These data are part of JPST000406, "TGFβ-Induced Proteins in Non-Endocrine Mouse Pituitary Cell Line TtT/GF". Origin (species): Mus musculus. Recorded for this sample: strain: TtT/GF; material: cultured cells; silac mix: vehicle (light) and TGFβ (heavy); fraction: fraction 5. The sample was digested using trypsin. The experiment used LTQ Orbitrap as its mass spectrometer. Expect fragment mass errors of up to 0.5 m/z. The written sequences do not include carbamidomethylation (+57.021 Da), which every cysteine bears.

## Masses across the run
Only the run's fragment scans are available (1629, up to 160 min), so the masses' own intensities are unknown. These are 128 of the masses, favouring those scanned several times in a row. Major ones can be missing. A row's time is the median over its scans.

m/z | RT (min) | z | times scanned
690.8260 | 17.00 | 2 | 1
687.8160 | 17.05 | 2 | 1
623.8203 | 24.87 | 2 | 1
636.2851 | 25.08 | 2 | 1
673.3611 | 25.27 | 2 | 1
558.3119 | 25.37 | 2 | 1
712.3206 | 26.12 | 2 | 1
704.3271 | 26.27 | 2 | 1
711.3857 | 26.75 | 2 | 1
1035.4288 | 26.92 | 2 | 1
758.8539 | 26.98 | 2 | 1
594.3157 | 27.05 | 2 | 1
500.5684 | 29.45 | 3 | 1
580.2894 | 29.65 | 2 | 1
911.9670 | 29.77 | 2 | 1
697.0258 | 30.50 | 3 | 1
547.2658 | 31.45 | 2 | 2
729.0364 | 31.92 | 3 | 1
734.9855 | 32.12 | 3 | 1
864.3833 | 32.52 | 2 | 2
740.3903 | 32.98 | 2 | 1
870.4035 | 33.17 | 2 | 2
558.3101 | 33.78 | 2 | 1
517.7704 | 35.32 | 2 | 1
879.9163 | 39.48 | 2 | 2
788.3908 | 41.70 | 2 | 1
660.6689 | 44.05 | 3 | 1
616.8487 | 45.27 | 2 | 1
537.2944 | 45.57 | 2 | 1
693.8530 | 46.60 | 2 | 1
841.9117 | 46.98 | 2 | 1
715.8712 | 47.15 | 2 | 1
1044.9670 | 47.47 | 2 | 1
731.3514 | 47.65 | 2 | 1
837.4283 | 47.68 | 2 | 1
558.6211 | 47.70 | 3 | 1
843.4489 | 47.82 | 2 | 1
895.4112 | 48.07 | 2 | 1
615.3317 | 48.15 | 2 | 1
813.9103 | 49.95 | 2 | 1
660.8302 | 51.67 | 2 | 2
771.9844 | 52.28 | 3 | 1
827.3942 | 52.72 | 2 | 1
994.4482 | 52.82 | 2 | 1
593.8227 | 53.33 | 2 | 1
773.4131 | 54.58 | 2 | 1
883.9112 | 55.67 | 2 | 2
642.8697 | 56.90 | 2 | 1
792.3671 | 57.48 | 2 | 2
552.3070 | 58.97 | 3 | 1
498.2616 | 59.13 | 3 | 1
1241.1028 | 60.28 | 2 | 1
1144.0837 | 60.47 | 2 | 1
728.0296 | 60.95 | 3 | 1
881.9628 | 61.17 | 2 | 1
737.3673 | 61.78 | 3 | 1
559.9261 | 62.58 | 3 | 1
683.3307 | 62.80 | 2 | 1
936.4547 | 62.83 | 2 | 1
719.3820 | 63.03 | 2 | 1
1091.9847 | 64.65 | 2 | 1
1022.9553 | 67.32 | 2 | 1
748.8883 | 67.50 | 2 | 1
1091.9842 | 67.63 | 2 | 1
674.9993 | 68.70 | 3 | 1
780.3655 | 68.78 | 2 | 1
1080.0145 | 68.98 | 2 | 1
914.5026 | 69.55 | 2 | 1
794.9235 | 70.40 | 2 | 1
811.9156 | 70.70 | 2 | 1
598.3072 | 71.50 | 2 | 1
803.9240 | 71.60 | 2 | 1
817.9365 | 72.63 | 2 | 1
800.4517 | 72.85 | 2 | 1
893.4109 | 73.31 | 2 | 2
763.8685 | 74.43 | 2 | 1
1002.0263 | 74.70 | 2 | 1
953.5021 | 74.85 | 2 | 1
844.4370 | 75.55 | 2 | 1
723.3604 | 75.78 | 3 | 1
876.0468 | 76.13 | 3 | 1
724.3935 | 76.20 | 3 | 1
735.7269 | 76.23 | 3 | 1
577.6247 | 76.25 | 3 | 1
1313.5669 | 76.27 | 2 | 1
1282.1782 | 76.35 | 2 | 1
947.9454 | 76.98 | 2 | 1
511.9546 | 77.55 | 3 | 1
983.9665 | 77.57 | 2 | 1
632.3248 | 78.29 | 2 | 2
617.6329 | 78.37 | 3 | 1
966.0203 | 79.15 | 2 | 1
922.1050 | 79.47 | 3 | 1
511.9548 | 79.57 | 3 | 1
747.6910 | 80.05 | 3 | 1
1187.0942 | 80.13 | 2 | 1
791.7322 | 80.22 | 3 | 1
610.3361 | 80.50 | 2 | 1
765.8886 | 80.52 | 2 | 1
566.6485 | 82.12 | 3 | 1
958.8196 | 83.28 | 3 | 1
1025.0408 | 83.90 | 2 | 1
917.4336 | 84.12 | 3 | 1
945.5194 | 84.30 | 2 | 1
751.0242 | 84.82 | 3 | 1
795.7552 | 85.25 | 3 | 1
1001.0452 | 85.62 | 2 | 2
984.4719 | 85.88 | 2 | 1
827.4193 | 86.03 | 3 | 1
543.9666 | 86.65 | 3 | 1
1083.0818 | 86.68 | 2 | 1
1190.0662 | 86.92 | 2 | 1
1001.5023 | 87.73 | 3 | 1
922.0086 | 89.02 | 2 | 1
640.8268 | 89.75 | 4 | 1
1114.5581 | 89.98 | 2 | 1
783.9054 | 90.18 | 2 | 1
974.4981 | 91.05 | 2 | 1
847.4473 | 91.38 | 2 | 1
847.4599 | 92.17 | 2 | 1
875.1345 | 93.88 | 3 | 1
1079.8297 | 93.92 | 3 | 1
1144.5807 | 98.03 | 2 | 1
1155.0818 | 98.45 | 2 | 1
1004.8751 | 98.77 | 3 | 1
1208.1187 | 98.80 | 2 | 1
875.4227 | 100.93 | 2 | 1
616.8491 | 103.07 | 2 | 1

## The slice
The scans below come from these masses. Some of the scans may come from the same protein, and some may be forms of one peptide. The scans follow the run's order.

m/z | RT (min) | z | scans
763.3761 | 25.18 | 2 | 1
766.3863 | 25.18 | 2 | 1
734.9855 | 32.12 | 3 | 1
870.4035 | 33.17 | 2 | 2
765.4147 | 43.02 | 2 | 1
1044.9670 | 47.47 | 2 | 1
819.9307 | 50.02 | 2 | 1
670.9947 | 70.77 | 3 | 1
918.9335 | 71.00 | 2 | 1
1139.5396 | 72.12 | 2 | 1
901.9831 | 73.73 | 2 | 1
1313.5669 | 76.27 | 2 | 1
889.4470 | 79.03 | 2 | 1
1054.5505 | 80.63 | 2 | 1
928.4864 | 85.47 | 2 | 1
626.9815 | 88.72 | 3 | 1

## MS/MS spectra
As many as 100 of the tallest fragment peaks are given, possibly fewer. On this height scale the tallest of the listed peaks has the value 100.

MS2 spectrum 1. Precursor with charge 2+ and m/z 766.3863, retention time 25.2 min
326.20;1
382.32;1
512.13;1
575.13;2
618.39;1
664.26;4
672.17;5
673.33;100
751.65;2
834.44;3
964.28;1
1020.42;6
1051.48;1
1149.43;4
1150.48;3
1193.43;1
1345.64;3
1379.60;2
Leading candidate: SVPVEGESEHVSAAK[+6.0201]
Confidence: firm, 99%
Other candidates: -
Source protein: General vesicular transport factor p115 (Uso1, Q9Z1Z0)
Peak annotations: y(6) at 618.39 | y(8) at 834.44 | y(10) at 1020.42 | y(11) at 1149.43 | y(11)(2+) at 575.13 | y(13) at 1345.64 | y(13)(2+) at 673.33 | b(10) at 1051.48 | b(11) at 1150.48 | b(14) at 1379.60 | y(13)-18(2+) at 664.26

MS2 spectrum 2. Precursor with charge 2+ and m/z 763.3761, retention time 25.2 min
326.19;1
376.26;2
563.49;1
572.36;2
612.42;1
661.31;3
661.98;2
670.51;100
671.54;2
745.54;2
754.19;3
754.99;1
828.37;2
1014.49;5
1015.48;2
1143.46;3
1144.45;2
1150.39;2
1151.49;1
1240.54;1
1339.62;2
Relative to scan 1, this peptide measures about 6.02 Da lighter. Shifted by that mass, divided by the ion's charge: that scan's y(6) to 612.42, y(8) to 828.37, y(10) to 1014.49, y(11) to 1143.46, y(11)(2+) to 572.36.
Leading candidate: SVPVEGESEHVSAAK
Confidence: good, 90%
Other candidates: -
Source protein: General vesicular transport factor p115 (Uso1, Q9Z1Z0)
Peak annotations: y(4) at 376.26 | y(6) at 612.42 | y(8) at 828.37 | y(10) at 1014.49 | y(11) at 1143.46 | y(11)(2+) at 572.36 | y(13)(2+) at 670.51 | y(13)-18(2+) at 661.31 | prec-18(2+) at 754.19 | y(10)+i at 1015.48 | y(11)+i at 1144.45

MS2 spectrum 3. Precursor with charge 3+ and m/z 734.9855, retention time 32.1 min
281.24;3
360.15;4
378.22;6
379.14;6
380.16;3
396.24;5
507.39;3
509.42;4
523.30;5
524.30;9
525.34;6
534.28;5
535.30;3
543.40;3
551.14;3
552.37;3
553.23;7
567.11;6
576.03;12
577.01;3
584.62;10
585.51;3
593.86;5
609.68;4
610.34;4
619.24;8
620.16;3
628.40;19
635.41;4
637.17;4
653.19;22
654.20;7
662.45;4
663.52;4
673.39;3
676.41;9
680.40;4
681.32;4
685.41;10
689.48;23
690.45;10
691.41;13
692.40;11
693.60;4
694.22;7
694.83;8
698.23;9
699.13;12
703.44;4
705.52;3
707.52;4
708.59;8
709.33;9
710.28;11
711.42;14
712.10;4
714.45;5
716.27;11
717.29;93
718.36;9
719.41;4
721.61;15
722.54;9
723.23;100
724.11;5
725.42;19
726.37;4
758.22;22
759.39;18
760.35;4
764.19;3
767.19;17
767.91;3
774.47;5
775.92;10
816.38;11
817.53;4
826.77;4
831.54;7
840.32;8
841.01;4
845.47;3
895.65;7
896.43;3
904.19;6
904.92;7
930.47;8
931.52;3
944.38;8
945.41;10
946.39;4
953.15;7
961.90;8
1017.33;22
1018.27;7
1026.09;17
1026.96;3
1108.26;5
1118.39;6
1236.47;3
Leading candidate: QDGHLWCSTTSNYEQDQK[+6.0201]
Confidence: firm, 99%
Other candidates: -
Source protein: Fibronectin (Fn1, P11276)
Peak annotations: y(2) at 281.24 | y(3) at 396.24 | y(4) at 524.30 | y(5) at 653.19 | y(6) at 816.38 | y(7) at 930.47 | y(8) at 1017.33 | y(9) at 1118.39 | y(10)(2+) at 610.34 | y(13)(2+) at 826.77 | b(5) at 551.14 | b(13)(2+) at 775.92 | b(14)(2+) at 840.32 | b(16)(2+) at 961.90 | b(17)(2+) at 1026.09 | b(10)-18(2+) at 584.62 | b(11)-18(2+) at 628.40 | b(12)-18(2+) at 685.41 | a(6) at 709.33 | y(5)+i at 654.20 | y(6)+i at 817.53 | y(7)+i at 931.52 | y(8)+i at 1018.27

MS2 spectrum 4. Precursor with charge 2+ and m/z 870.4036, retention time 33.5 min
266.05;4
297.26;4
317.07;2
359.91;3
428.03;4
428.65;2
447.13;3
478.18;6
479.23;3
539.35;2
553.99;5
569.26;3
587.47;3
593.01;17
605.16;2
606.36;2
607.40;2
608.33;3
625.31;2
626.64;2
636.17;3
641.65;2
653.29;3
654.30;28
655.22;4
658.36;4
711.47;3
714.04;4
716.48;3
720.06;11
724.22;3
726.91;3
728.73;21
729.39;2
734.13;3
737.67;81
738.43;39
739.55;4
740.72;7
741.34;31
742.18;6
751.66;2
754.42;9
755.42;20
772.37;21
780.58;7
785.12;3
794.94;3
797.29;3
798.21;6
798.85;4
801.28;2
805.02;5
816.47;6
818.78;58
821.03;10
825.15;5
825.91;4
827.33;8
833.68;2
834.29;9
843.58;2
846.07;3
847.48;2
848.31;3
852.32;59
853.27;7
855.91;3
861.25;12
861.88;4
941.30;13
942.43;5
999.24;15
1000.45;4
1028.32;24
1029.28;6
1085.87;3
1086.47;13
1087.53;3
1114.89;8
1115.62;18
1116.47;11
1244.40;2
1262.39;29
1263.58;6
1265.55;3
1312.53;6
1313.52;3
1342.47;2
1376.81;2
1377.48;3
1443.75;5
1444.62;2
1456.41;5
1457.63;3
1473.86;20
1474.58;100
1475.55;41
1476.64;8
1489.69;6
Leading candidate: MK[+6.0201]PDFSSAESPEMSGK[+6.0201]
Confidence: firm, 99%
Other candidates: -
Source protein: Dehydrogenase/reductase SDR family member 1 (Dhrs1, Q99L04)
Peak annotations: y(3) at 297.26 | y(4) at 428.03 | y(6) at 654.30 | y(7) at 741.34 | y(9) at 941.30 | y(10) at 1028.32 | y(11) at 1115.62 | y(12) at 1262.39 | y(13) at 1377.48 | y(14) at 1474.58 | y(14)(2+) at 737.67 | b(2) at 266.05 | b(4) at 478.18 | b(5) at 625.31 | b(9) at 999.24 | b(10) at 1086.47 | b(12) at 1312.53 | b(13) at 1443.75 | y(6)-18 at 636.17 | y(7)-17 at 724.22 | y(12)-18 at 1244.40 | y(14)-18(2+) at 728.73 | b(5)-17 at 608.33 | b(8)-18 at 852.32 | prec-18(2+) at 861.25 | y(6)+i at 655.22 | y(7)+i at 742.18 | y(9)+i at 942.43 | y(10)+i at 1029.28 | b(10)+i at 1087.53 | y(11)+i at 1116.47 | y(12)+i at 1263.58 | b(12)+i at 1313.52 | b(13)+i at 1444.62 | y(14)+i at 1475.55

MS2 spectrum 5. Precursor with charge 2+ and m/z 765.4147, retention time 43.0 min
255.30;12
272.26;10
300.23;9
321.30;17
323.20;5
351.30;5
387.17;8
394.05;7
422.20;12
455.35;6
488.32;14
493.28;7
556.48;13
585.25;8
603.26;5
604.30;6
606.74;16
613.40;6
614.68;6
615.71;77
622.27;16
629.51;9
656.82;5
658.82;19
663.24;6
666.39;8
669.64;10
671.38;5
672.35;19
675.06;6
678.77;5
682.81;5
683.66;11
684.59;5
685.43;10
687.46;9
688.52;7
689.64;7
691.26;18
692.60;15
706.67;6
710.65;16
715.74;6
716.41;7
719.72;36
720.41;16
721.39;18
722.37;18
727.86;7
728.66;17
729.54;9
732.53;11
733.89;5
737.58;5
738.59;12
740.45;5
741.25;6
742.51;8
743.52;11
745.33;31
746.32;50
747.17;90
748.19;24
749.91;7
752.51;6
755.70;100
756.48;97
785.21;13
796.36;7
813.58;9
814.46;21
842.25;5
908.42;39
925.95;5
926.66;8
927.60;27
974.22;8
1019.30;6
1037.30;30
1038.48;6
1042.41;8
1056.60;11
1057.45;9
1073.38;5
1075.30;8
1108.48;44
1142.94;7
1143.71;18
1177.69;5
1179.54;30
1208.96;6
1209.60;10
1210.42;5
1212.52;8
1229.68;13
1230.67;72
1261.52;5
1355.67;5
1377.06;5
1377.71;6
Leading candidate: WLSSEIEETK[+6.0201]PAK[+6.0201]
Confidence: firm, 99%
Other candidates: -
Source protein: NADH dehydrogenase [ubiquinone] 1 alpha subcomplex subunit 9, mitochondrial (Ndufa9, Q9DC69)
Peak annotations: y(3) at 321.30 | y(4) at 455.35 | y(5) at 556.48 | y(6) at 685.43 | y(7) at 814.46 | y(8) at 927.60 | y(9) at 1056.60 | y(10) at 1143.71 | y(11) at 1230.67 | y(11)(2+) at 615.71 | y(12)(2+) at 672.35 | b(2) at 300.23 | b(3) at 387.17 | b(5) at 603.26 | b(6) at 716.41 | b(10) at 1209.60 | b(12) at 1377.71 | b(5)-18 at 585.25 | a(2) at 272.26 | y(9)+i at 1057.45 | b(10)+i at 1210.42

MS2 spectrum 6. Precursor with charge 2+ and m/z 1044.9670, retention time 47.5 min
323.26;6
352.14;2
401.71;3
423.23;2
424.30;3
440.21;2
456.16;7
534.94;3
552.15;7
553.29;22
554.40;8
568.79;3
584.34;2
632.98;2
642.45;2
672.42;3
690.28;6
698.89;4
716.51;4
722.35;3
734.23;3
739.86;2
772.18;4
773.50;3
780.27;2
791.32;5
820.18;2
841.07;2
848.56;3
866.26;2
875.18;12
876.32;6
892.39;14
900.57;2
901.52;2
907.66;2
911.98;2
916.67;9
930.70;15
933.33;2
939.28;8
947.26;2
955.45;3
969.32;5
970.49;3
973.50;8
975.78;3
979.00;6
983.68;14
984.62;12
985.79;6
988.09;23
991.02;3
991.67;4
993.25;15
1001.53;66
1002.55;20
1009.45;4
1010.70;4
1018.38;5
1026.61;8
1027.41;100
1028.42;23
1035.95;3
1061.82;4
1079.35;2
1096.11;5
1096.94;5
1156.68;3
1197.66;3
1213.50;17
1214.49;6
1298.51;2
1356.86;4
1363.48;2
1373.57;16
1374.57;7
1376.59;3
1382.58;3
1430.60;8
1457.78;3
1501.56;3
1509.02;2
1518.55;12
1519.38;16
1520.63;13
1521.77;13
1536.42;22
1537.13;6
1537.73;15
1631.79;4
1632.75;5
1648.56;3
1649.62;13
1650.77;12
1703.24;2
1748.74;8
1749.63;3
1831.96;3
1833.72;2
Leading candidate: NPEVEFCGYTTTHPSESK[+6.0201]
Confidence: firm, 99%
Other candidates: -
Source protein: DNA-directed RNA polymerases I and III subunit RPAC2 (Polr1d, P97304)
Peak annotations: y(4) at 456.16 | y(5) at 553.29 | y(6) at 690.28 | y(7) at 791.32 | y(8) at 892.39 | y(9) at 993.25 | y(11) at 1213.50 | y(12) at 1373.57 | y(13) at 1520.63 | y(14) at 1649.62 | y(15) at 1748.74 | y(15)(2+) at 875.18 | y(16)(2+) at 939.28 | y(17)(2+) at 988.09 | b(4) at 440.21 | b(7) at 876.32 | b(8) at 933.33 | b(11) at 1298.51 | y(3)-17 at 352.14 | b(4)-17 at 423.23 | b(5)-17 at 552.15 | b(9)-17 at 1079.35 | b(12)-17 at 1382.58 | b(13)-18 at 1518.55 | prec-18(2+) at 1035.95 | y(5)+i at 554.40 | y(11)+i at 1214.49 | y(12)+i at 1374.57 | y(13)+i at 1521.77 | y(14)+i at 1650.77 | y(15)+i at 1749.63

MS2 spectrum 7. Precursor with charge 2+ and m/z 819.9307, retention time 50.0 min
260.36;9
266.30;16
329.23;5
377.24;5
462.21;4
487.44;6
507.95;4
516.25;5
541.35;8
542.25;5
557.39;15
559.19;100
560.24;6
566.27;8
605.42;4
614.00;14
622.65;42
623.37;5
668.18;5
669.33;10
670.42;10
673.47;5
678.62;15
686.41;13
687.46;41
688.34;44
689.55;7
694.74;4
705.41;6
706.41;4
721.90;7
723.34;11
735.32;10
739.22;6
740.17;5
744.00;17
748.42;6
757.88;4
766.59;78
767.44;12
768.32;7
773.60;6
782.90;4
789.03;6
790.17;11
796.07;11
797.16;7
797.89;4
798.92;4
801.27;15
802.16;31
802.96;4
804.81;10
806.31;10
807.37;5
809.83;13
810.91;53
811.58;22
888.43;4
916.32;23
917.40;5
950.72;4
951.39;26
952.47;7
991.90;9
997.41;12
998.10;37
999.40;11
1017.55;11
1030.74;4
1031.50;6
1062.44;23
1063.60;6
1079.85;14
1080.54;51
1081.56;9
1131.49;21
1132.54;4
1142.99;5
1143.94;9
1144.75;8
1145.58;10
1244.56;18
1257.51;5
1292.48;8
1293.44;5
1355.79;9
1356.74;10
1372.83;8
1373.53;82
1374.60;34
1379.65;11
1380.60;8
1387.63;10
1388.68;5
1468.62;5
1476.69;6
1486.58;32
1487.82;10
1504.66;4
Leading candidate: R[+6.0201]PSPDEPMTNLELK[+6.0201]
Confidence: firm, 99%
Other candidates: -
Source protein: Cysteine and histidine-rich domain-containing protein 1 (Chordc1, Q9D1P4)
Peak annotations: y(2) at 266.30 | y(6) at 723.34 | y(8) at 951.39 | y(9) at 1080.54 | y(11) at 1292.48 | y(12) at 1379.65 | y(13) at 1476.69 | b(2) at 260.36 | b(5) at 559.19 | b(6) at 688.34 | b(8) at 916.32 | b(9) at 1017.55 | b(10) at 1131.49 | b(11) at 1244.56 | b(12) at 1373.53 | b(12)(2+) at 687.46 | b(13) at 1486.58 | b(13)(2+) at 744.00 | y(3)-18 at 377.24 | y(5)-17 at 605.42 | y(6)-18 at 705.41 | y(9)-18 at 1062.44 | b(3)-18 at 329.23 | b(9)-18 at 999.40 | b(13)-18 at 1468.62 | a(8) at 888.43 | b(11)(2+) or y(5) at 622.65 | prec-18(2+) at 810.91 | b(5)+i at 560.24 | b(8)+i at 917.40 | y(8)+i at 952.47 | y(9)+i at 1081.56 | b(10)+i at 1132.54 | y(11)+i at 1293.44 | b(12)+i at 1374.60 | y(12)+i at 1380.60

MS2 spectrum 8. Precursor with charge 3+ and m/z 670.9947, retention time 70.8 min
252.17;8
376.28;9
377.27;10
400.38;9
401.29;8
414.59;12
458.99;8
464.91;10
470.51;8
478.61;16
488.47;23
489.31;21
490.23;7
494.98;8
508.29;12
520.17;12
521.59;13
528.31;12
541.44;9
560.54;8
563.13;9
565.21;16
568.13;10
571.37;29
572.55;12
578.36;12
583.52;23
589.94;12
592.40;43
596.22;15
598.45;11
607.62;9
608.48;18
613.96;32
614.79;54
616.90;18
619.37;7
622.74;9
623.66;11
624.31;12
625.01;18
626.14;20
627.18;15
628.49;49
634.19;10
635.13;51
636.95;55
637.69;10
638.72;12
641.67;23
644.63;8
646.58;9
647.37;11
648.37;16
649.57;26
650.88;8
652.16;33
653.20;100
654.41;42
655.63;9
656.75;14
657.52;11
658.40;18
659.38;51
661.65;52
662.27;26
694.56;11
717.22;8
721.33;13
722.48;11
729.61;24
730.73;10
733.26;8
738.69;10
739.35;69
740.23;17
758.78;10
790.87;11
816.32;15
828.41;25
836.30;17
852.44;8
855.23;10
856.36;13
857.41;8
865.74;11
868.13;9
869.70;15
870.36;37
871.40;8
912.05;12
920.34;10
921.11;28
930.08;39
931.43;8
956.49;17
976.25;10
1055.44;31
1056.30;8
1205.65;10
Leading candidate: MHLLYAVQGQMDEDVQK[+6.0201]
Confidence: firm, 99%
Other candidates: -
Source protein: Ankycorbin (Rai14, Q9EP71)
Peak annotations: y(5) at 624.31 | y(6) at 739.35 | y(7) at 870.36 | y(9) at 1055.44 | y(9)(2+) at 528.31 | y(10)(2+) at 592.40 | y(11)(2+) at 641.67 | b(5) at 658.40 | b(7) at 828.41 | b(8) at 956.49 | b(10)(2+) at 571.37 | b(11)(2+) at 636.95 | b(12)(2+) at 694.56 | b(14)(2+) at 816.32 | b(16)(2+) at 930.08 | y(6)-18 at 721.33 | y(7)-18 at 852.44 | y(16)-18(2+) at 931.43 | y(13)(2+) or b(13)(2+) at 758.78 | y(6)+i at 740.23 | y(7)+i at 871.40 | y(9)+i at 1056.30

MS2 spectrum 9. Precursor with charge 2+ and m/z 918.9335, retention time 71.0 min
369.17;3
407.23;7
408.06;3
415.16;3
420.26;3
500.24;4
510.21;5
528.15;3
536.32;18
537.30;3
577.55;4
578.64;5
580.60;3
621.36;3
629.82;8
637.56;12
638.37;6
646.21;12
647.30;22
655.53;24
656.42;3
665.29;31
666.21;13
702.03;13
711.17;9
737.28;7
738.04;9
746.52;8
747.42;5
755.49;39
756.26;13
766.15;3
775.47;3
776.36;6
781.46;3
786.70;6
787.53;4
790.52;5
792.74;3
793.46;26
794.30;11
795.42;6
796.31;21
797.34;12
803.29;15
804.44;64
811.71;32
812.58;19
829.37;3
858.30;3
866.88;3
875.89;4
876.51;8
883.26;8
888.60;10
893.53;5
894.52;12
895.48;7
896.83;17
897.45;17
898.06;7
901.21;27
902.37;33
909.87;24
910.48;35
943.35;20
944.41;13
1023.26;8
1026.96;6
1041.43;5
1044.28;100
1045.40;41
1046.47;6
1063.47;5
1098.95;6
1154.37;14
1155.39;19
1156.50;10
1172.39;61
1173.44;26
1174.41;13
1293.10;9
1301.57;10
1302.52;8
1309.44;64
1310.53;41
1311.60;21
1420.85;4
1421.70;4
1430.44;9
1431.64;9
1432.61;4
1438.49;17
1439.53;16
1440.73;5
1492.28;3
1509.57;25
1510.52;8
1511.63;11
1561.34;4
Leading candidate: TLIAEHQTFMEEMTR
Confidence: firm, 99%
Other candidates: -
Source protein: Dystonin (Dst, Q91ZU6)
Peak annotations: y(3) at 407.23 | y(4) at 536.32 | y(6) at 796.31 | y(7) at 943.35 | y(8) at 1044.28 | y(9) at 1172.39 | y(10) at 1309.44 | y(10)(2+) at 655.53 | y(11) at 1438.49 | y(12) at 1509.57 | y(12)(2+) at 755.49 | y(13)(2+) at 811.71 | b(5) at 528.15 | b(7) at 793.46 | b(8) at 894.52 | b(9) at 1041.43 | b(11) at 1301.57 | b(12) at 1430.44 | b(5)-18 at 510.21 | b(7)-18 at 775.47 | b(7)-17 at 776.36 | b(8)-18 at 876.51 | a(5) at 500.24 | b(6)-18 or y(5)-18 at 647.30 | y(5) or b(6) at 665.29 | b(10)-18 or y(9)-18 at 1154.37 | b(10)-17 or y(9)-17 at 1155.39 | prec-18(2+) at 909.87 | y(4)+i at 537.30 | b(7)+i at 794.30 | y(6)+i at 797.34 | b(8)+i at 895.48 | y(7)+i at 944.41 | y(8)+i at 1045.40 | y(9)+i at 1173.44 | b(11)+i at 1302.52 | y(10)+i at 1310.53 | b(12)+i at 1431.64 | y(11)+i at 1439.53 | y(12)+i at 1510.52

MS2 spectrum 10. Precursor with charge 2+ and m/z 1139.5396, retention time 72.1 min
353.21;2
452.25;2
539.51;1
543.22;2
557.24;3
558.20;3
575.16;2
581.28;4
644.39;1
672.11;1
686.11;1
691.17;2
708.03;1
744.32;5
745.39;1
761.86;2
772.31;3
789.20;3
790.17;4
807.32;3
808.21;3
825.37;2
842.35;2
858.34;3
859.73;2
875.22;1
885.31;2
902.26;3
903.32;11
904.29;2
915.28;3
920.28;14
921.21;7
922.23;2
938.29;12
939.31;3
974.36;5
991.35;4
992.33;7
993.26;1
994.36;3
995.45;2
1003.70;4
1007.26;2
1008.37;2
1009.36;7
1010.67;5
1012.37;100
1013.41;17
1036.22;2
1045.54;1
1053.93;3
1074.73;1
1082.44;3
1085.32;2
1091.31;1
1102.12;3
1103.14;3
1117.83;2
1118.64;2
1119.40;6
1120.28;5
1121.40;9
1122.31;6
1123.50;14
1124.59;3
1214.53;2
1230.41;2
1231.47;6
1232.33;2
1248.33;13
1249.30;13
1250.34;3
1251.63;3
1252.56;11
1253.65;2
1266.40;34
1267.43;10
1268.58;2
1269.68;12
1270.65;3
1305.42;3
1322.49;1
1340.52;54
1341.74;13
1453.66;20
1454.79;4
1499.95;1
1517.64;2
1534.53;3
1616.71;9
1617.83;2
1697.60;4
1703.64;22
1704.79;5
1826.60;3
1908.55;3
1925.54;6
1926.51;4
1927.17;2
Leading candidate: NGSCGVSYIAQEPGNYEVSIK[+6.0201]
Confidence: firm, 99%
Other candidates: -
Source protein: Filamin-B (Flnb, Q80X90)
Peak annotations: y(3) at 353.21 | y(4) at 452.25 | y(5) at 581.28 | y(6) at 744.32 | y(7) at 858.34 | y(8) at 915.28 | y(9) at 1012.37 | y(11) at 1269.68 | y(12) at 1340.52 | y(13) at 1453.66 | y(14) at 1616.71 | y(15) at 1703.64 | y(19)(2+) at 1053.93 | y(20)(2+) at 1082.44 | b(9) at 938.29 | b(10) at 1009.36 | b(12) at 1266.40 | b(15) at 1534.53 | b(16) at 1697.60 | b(17) at 1826.60 | y(9)-18 at 994.36 | y(10)-18 at 1123.50 | y(11)-18 at 1251.63 | y(11)-17 at 1252.56 | b(6)-18 at 557.24 | b(8)-18 at 807.32 | b(9)-18 at 920.28 | b(10)-18 at 991.35 | b(10)-17 at 992.33 | b(11)-18 at 1119.40 | b(12)-18 at 1248.33 | b(12)-17 at 1249.30 | y(6)+i at 745.39 | b(9)+i at 939.31 | b(10)-17+i at 993.26 | y(9)+i at 1013.41 | y(10)-18+i at 1124.59 | b(12)-17+i at 1250.34 | y(11)-17+i at 1253.65 | b(12)+i at 1267.43 | y(11)+i at 1270.65 | y(13)+i at 1454.79 | y(14)+i at 1617.83 | y(15)+i at 1704.79

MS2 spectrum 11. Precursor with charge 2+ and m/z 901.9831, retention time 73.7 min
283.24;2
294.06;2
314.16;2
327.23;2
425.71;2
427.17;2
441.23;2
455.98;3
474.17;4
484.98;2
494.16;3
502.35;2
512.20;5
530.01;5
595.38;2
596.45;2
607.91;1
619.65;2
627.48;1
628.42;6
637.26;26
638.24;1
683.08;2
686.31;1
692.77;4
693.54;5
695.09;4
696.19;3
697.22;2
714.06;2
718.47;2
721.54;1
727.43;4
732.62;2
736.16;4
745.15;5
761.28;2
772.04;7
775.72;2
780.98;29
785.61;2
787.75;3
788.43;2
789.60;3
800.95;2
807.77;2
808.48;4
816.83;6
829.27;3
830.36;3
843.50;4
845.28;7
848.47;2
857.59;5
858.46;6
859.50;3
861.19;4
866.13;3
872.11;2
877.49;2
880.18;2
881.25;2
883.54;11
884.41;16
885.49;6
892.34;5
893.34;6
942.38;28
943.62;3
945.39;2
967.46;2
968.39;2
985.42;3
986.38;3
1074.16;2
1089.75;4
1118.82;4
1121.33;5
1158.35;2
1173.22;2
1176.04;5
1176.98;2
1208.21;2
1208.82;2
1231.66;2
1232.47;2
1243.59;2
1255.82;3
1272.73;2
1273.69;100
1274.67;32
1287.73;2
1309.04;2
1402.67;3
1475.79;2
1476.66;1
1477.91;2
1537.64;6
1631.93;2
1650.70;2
Leading candidate: IEASEPSFPLHESILK[+6.0201]
Confidence: firm, 99%
Other candidates: -
Source protein: Lamina-associated polypeptide 2, isoforms alpha/zeta (Tmpo, Q61033)
Peak annotations: y(5) at 595.38 | y(8) at 942.38 | y(11) at 1273.69 | y(11)(2+) at 637.26 | y(12) at 1402.67 | y(14)(2+) at 780.98 | b(3) at 314.16 | b(5) at 530.01 | b(7) at 714.06 | b(8) at 861.19 | b(14) at 1537.64 | b(15) at 1650.70 | b(5)-18 at 512.20 | y(11)+i at 1274.67

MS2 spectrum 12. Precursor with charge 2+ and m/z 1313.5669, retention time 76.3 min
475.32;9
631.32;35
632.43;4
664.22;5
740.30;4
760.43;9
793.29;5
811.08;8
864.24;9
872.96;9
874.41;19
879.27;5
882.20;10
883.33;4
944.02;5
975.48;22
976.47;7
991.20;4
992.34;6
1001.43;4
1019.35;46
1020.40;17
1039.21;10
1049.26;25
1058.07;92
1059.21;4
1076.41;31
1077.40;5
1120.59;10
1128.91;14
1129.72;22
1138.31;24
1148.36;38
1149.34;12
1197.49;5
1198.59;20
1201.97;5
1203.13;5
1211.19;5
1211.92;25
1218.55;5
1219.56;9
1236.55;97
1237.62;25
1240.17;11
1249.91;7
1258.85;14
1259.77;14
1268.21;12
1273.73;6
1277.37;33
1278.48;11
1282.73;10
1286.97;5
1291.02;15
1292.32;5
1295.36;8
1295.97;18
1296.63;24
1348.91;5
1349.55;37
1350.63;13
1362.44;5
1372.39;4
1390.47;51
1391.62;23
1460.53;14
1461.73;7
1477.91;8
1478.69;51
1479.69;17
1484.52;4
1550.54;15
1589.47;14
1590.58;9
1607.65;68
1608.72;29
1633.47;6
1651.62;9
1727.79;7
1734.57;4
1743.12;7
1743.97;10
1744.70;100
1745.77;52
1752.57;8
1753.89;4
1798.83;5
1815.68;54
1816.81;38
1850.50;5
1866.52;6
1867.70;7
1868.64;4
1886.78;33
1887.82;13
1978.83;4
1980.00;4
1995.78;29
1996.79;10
Leading candidate: FGFCPMAAHEEICTTNEGVMYR[+6.0201]
Confidence: firm, 99%
Other candidates: -
Source protein: Fibronectin (Fn1, P11276)
Peak annotations: y(3) at 475.32 | y(5) at 631.32 | y(6) at 760.43 | y(7) at 874.41 | y(8) at 975.48 | y(9) at 1076.41 | y(10) at 1236.55 | y(11) at 1349.55 | y(12) at 1478.69 | y(13) at 1607.65 | y(14) at 1744.70 | y(14)(2+) at 872.96 | y(15) at 1815.68 | y(16) at 1886.78 | y(16)(2+) at 944.02 | y(18)(2+) at 1058.07 | y(20)(2+) at 1211.92 | y(21)(2+) at 1240.17 | b(6) at 740.30 | b(8) at 882.20 | b(9) at 1019.35 | b(10) at 1148.36 | b(11) at 1277.37 | b(12) at 1390.47 | b(13) at 1550.54 | b(14) at 1651.62 | b(15) at 1752.57 | b(17) at 1995.78 | y(10)-18 at 1218.55 | y(12)-18 at 1460.53 | y(14)-17 at 1727.79 | y(15)-17 at 1798.83 | y(19)-18(2+) at 1128.91 | b(7)-18 at 793.29 | b(8)-18 at 864.24 | b(9)-18 at 1001.43 | b(15)-18 at 1734.57 | b(17)-17 at 1978.83 | a(12) at 1362.44 | y(5)+i at 632.43 | b(8)+i at 883.33 | y(8)+i at 976.47 | b(9)+i at 1020.40 | y(9)+i at 1077.40 | b(10)+i at 1149.34 | y(10)+i at 1237.62 | b(11)+i at 1278.48 | y(11)+i at 1350.63 | b(12)+i at 1391.62 | y(12)+i at 1479.69 | y(13)+i at 1608.72 | y(14)+i at 1745.77 | y(15)+i at 1816.81 | y(16)+i at 1887.82 | b(17)-17+i at 1980.00 | b(17)+i at 1996.79

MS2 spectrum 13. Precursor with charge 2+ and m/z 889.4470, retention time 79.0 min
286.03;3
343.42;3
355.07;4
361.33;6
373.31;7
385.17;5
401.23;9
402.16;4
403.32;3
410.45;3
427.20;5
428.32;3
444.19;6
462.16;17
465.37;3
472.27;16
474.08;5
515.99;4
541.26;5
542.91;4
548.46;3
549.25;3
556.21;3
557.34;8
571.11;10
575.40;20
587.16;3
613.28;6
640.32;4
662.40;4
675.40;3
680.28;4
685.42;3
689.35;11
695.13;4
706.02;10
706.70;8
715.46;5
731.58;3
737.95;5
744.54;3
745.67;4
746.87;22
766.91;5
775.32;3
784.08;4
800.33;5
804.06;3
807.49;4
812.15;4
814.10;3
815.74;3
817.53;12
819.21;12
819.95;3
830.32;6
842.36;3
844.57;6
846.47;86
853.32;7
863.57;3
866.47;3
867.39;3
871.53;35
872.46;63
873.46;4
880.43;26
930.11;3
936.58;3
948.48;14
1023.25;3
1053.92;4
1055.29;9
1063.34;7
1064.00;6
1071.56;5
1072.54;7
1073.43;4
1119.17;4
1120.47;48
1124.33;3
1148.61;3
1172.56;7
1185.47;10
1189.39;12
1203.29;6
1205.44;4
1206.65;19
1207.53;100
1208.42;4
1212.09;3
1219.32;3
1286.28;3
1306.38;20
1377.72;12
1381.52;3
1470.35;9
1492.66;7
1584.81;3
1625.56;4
Leading candidate: VWDAVSGDELMTLAHK[+6.0201]
Confidence: firm, 99%
Other candidates: -
Source protein: Serine-threonine kinase receptor-associated protein (Strap, Q9Z1Z2)
Peak annotations: y(3) at 361.33 | y(5) at 575.40 | y(7) at 819.21 | y(8) at 948.48 | y(9) at 1063.34 | y(10) at 1120.47 | y(11) at 1207.53 | y(12) at 1306.38 | y(13) at 1377.72 | y(14) at 1492.66 | y(14)(2+) at 746.87 | b(2) at 286.03 | b(3) at 401.23 | b(4) at 472.27 | b(5) at 571.11 | b(7) at 715.46 | b(8) at 830.32 | b(10) at 1072.54 | b(15) at 1625.56 | y(5)-18 at 557.34 | y(11)-18 at 1189.39 | b(6)-18 at 640.32 | b(11)-18 at 1185.47 | a(4) at 444.19 | y(6)-17 or y(13)(2+) at 689.35 | prec-18(2+) at 880.43 | b(10)+i at 1073.43 | y(11)+i at 1208.42

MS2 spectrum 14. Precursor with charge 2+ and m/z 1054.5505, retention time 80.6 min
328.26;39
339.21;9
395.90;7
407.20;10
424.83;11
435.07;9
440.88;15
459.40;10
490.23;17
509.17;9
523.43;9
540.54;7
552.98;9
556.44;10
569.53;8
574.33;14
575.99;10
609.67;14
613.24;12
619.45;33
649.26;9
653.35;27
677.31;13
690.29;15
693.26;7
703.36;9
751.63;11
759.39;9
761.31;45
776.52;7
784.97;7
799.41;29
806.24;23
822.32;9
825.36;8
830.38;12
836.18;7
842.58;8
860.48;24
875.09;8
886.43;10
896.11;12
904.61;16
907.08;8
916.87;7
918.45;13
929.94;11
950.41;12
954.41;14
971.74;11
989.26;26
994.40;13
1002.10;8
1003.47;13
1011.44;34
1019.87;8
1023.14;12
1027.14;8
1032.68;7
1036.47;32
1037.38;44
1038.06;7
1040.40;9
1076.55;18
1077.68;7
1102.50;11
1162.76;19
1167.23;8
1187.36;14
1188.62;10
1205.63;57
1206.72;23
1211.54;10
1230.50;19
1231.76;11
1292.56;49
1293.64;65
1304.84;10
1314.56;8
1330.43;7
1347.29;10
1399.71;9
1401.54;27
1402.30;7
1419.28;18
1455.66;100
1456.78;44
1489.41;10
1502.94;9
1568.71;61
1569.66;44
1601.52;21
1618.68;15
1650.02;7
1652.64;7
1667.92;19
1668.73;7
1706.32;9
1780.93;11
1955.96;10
Leading candidate: NNVLVLYSESEVAAESHLK[+6.0201]
Confidence: firm, 99%
Other candidates: -
Source protein: Protein disulfide-isomerase A5 (Pdia5, Q921X9)
Peak annotations: y(4) at 490.23 | y(5) at 619.45 | y(6) at 690.29 | y(7) at 761.31 | y(8) at 860.48 | y(10) at 1076.55 | y(11) at 1205.63 | y(12) at 1292.56 | y(13) at 1455.66 | y(14) at 1568.71 | y(14)(2+) at 784.97 | y(15) at 1667.92 | y(16) at 1780.93 | b(3) at 328.26 | b(6) at 653.35 | b(9) at 1032.68 | b(15) at 1618.68 | b(18) at 1955.96 | y(8)-18 at 842.58 | y(11)-17 at 1188.62 | y(15)-18 at 1650.02 | y(15)-18(2+) at 825.36 | b(5)-17 at 523.43 | b(7)-17 at 799.41 | b(8)-17 at 886.43 | b(10)-17 at 1102.50 | b(11)-18 at 1230.50 | b(12)-17 at 1330.43 | b(13)-17 at 1401.54 | y(10)+i at 1077.68 | y(11)+i at 1206.72 | y(13)+i at 1456.78 | y(14)+i at 1569.66 | y(15)+i at 1668.73

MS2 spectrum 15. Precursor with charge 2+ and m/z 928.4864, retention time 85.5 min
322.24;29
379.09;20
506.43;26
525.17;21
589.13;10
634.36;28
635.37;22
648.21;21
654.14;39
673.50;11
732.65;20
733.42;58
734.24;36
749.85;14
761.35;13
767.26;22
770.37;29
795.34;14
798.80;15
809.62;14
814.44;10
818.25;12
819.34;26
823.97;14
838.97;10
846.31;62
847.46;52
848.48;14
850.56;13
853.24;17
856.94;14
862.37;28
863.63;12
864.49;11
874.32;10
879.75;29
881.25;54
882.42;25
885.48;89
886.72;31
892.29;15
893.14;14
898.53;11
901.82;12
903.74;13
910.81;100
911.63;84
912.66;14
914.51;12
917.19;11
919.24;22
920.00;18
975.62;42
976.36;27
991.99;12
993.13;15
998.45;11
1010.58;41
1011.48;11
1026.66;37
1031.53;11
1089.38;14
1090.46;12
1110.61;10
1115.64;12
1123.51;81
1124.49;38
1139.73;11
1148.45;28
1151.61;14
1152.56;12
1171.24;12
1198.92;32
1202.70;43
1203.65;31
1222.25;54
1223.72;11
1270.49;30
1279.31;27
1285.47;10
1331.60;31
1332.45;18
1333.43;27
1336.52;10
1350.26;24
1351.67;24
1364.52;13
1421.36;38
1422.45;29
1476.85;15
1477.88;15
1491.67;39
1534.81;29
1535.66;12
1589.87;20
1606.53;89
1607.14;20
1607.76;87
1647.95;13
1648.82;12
Leading candidate: AHLLAQVIENLECDPK[+6.0201]
Confidence: firm, 99%
Other candidates: -
Source protein: m7GpppX diphosphatase (Dcps, Q9DAR7)
Peak annotations: y(4) at 525.17 | y(5) at 654.14 | y(6) at 767.26 | y(7) at 881.25 | y(8) at 1010.58 | y(9) at 1123.51 | y(10) at 1222.25 | y(12) at 1421.36 | y(13) at 1534.81 | y(14) at 1647.95 | b(3) at 322.24 | b(6) at 634.36 | b(7) at 733.42 | b(8) at 846.31 | b(9) at 975.62 | b(10) at 1089.38 | b(11) at 1202.70 | b(12) at 1331.60 | b(13) at 1491.67 | b(14) at 1606.53 | prec-18(2+) at 919.24 | b(7)+i at 734.24 | y(7)+i at 882.42 | y(8)+i at 1011.48 | b(10)+i at 1090.46 | y(9)+i at 1124.49 | b(11)+i at 1203.65 | b(12)+i at 1332.45 | y(12)+i at 1422.45 | y(13)+i at 1535.66 | y(14)+i at 1648.82

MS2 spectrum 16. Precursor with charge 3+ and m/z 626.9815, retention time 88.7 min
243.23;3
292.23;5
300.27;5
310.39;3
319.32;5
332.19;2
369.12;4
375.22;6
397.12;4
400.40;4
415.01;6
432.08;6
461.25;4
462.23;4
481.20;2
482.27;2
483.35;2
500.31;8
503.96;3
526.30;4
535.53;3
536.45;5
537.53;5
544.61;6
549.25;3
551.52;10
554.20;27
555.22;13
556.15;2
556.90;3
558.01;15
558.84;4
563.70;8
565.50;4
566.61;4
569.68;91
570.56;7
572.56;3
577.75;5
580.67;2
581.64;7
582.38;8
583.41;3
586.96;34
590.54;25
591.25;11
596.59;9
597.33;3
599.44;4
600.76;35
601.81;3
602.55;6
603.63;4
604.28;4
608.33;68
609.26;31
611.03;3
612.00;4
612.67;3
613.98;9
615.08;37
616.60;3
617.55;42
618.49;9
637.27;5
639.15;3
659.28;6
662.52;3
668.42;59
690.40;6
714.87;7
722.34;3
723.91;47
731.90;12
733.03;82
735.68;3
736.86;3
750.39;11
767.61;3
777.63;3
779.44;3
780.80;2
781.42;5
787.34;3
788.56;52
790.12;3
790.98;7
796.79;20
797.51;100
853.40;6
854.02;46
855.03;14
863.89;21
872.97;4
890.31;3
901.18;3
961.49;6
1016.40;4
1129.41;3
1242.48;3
Leading candidate: GDLEEYGHDLLHTVFK[+6.0201]
Confidence: firm, 99%
Other candidates: -
Source protein: Nicotinamide phosphoribosyltransferase (Nampt, Q99KQ4)
Peak annotations: y(2) at 300.27 | y(4) at 500.31 | y(5) at 637.27 | y(6) at 750.39 | y(10)(2+) at 586.96 | y(11)(2+) at 668.42 | y(12)(2+) at 733.03 | y(13)(2+) at 797.51 | y(14)(2+) at 854.02 | y(14)(3+) at 569.68 | y(15)(3+) at 608.33 | b(9) at 1016.40 | b(10) at 1129.41 | b(11) at 1242.48 | b(15)(2+) at 863.89 | y(13)-18(2+) at 788.56 | b(13)-18(2+) at 731.90

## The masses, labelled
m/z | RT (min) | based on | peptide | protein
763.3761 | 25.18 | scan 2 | SVPVEGESEHVSAAK | Uso1
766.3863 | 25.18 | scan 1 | SVPVEGESEHVSAAK[+6.0201] | Uso1
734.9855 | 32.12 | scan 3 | QDGHLWCSTTSNYEQDQK[+6.0201] | Fn1
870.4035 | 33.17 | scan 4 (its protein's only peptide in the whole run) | MK[+6.0201]PDFSSAESPEMSGK[+6.0201] | Dhrs1 (rests on one peptide)
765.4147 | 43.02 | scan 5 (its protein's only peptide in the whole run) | WLSSEIEETK[+6.0201]PAK[+6.0201] | Ndufa9 (rests on one peptide)
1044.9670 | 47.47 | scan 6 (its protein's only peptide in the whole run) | NPEVEFCGYTTTHPSESK[+6.0201] | Polr1d (rests on one peptide)
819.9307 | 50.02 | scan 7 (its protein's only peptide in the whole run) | R[+6.0201]PSPDEPMTNLELK[+6.0201] | Chordc1 (rests on one peptide)
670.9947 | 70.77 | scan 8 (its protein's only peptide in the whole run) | MHLLYAVQGQMDEDVQK[+6.0201] | Rai14 (rests on one peptide)
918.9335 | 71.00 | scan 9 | TLIAEHQTFMEEMTR | Dst
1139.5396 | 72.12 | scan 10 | NGSCGVSYIAQEPGNYEVSIK[+6.0201] | Flnb
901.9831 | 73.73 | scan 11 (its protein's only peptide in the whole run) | IEASEPSFPLHESILK[+6.0201] | Tmpo (rests on one peptide)
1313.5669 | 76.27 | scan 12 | FGFCPMAAHEEICTTNEGVMYR[+6.0201] | Fn1
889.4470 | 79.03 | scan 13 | VWDAVSGDELMTLAHK[+6.0201] | Strap
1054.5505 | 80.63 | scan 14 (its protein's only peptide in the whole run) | NNVLVLYSESEVAAESHLK[+6.0201] | Pdia5 (rests on one peptide)
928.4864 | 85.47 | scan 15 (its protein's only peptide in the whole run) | AHLLAQVIENLECDPK[+6.0201] | Dcps (rests on one peptide)
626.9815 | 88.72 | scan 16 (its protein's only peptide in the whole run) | GDLEEYGHDLLHTVFK[+6.0201] | Nampt (rests on one peptide)

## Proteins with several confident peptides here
- Scans 3 and 12: 2 peptides of Fibronectin (Fn1, P11276). These scans cover residues 380-397 and 458-479 of its 2477 residues.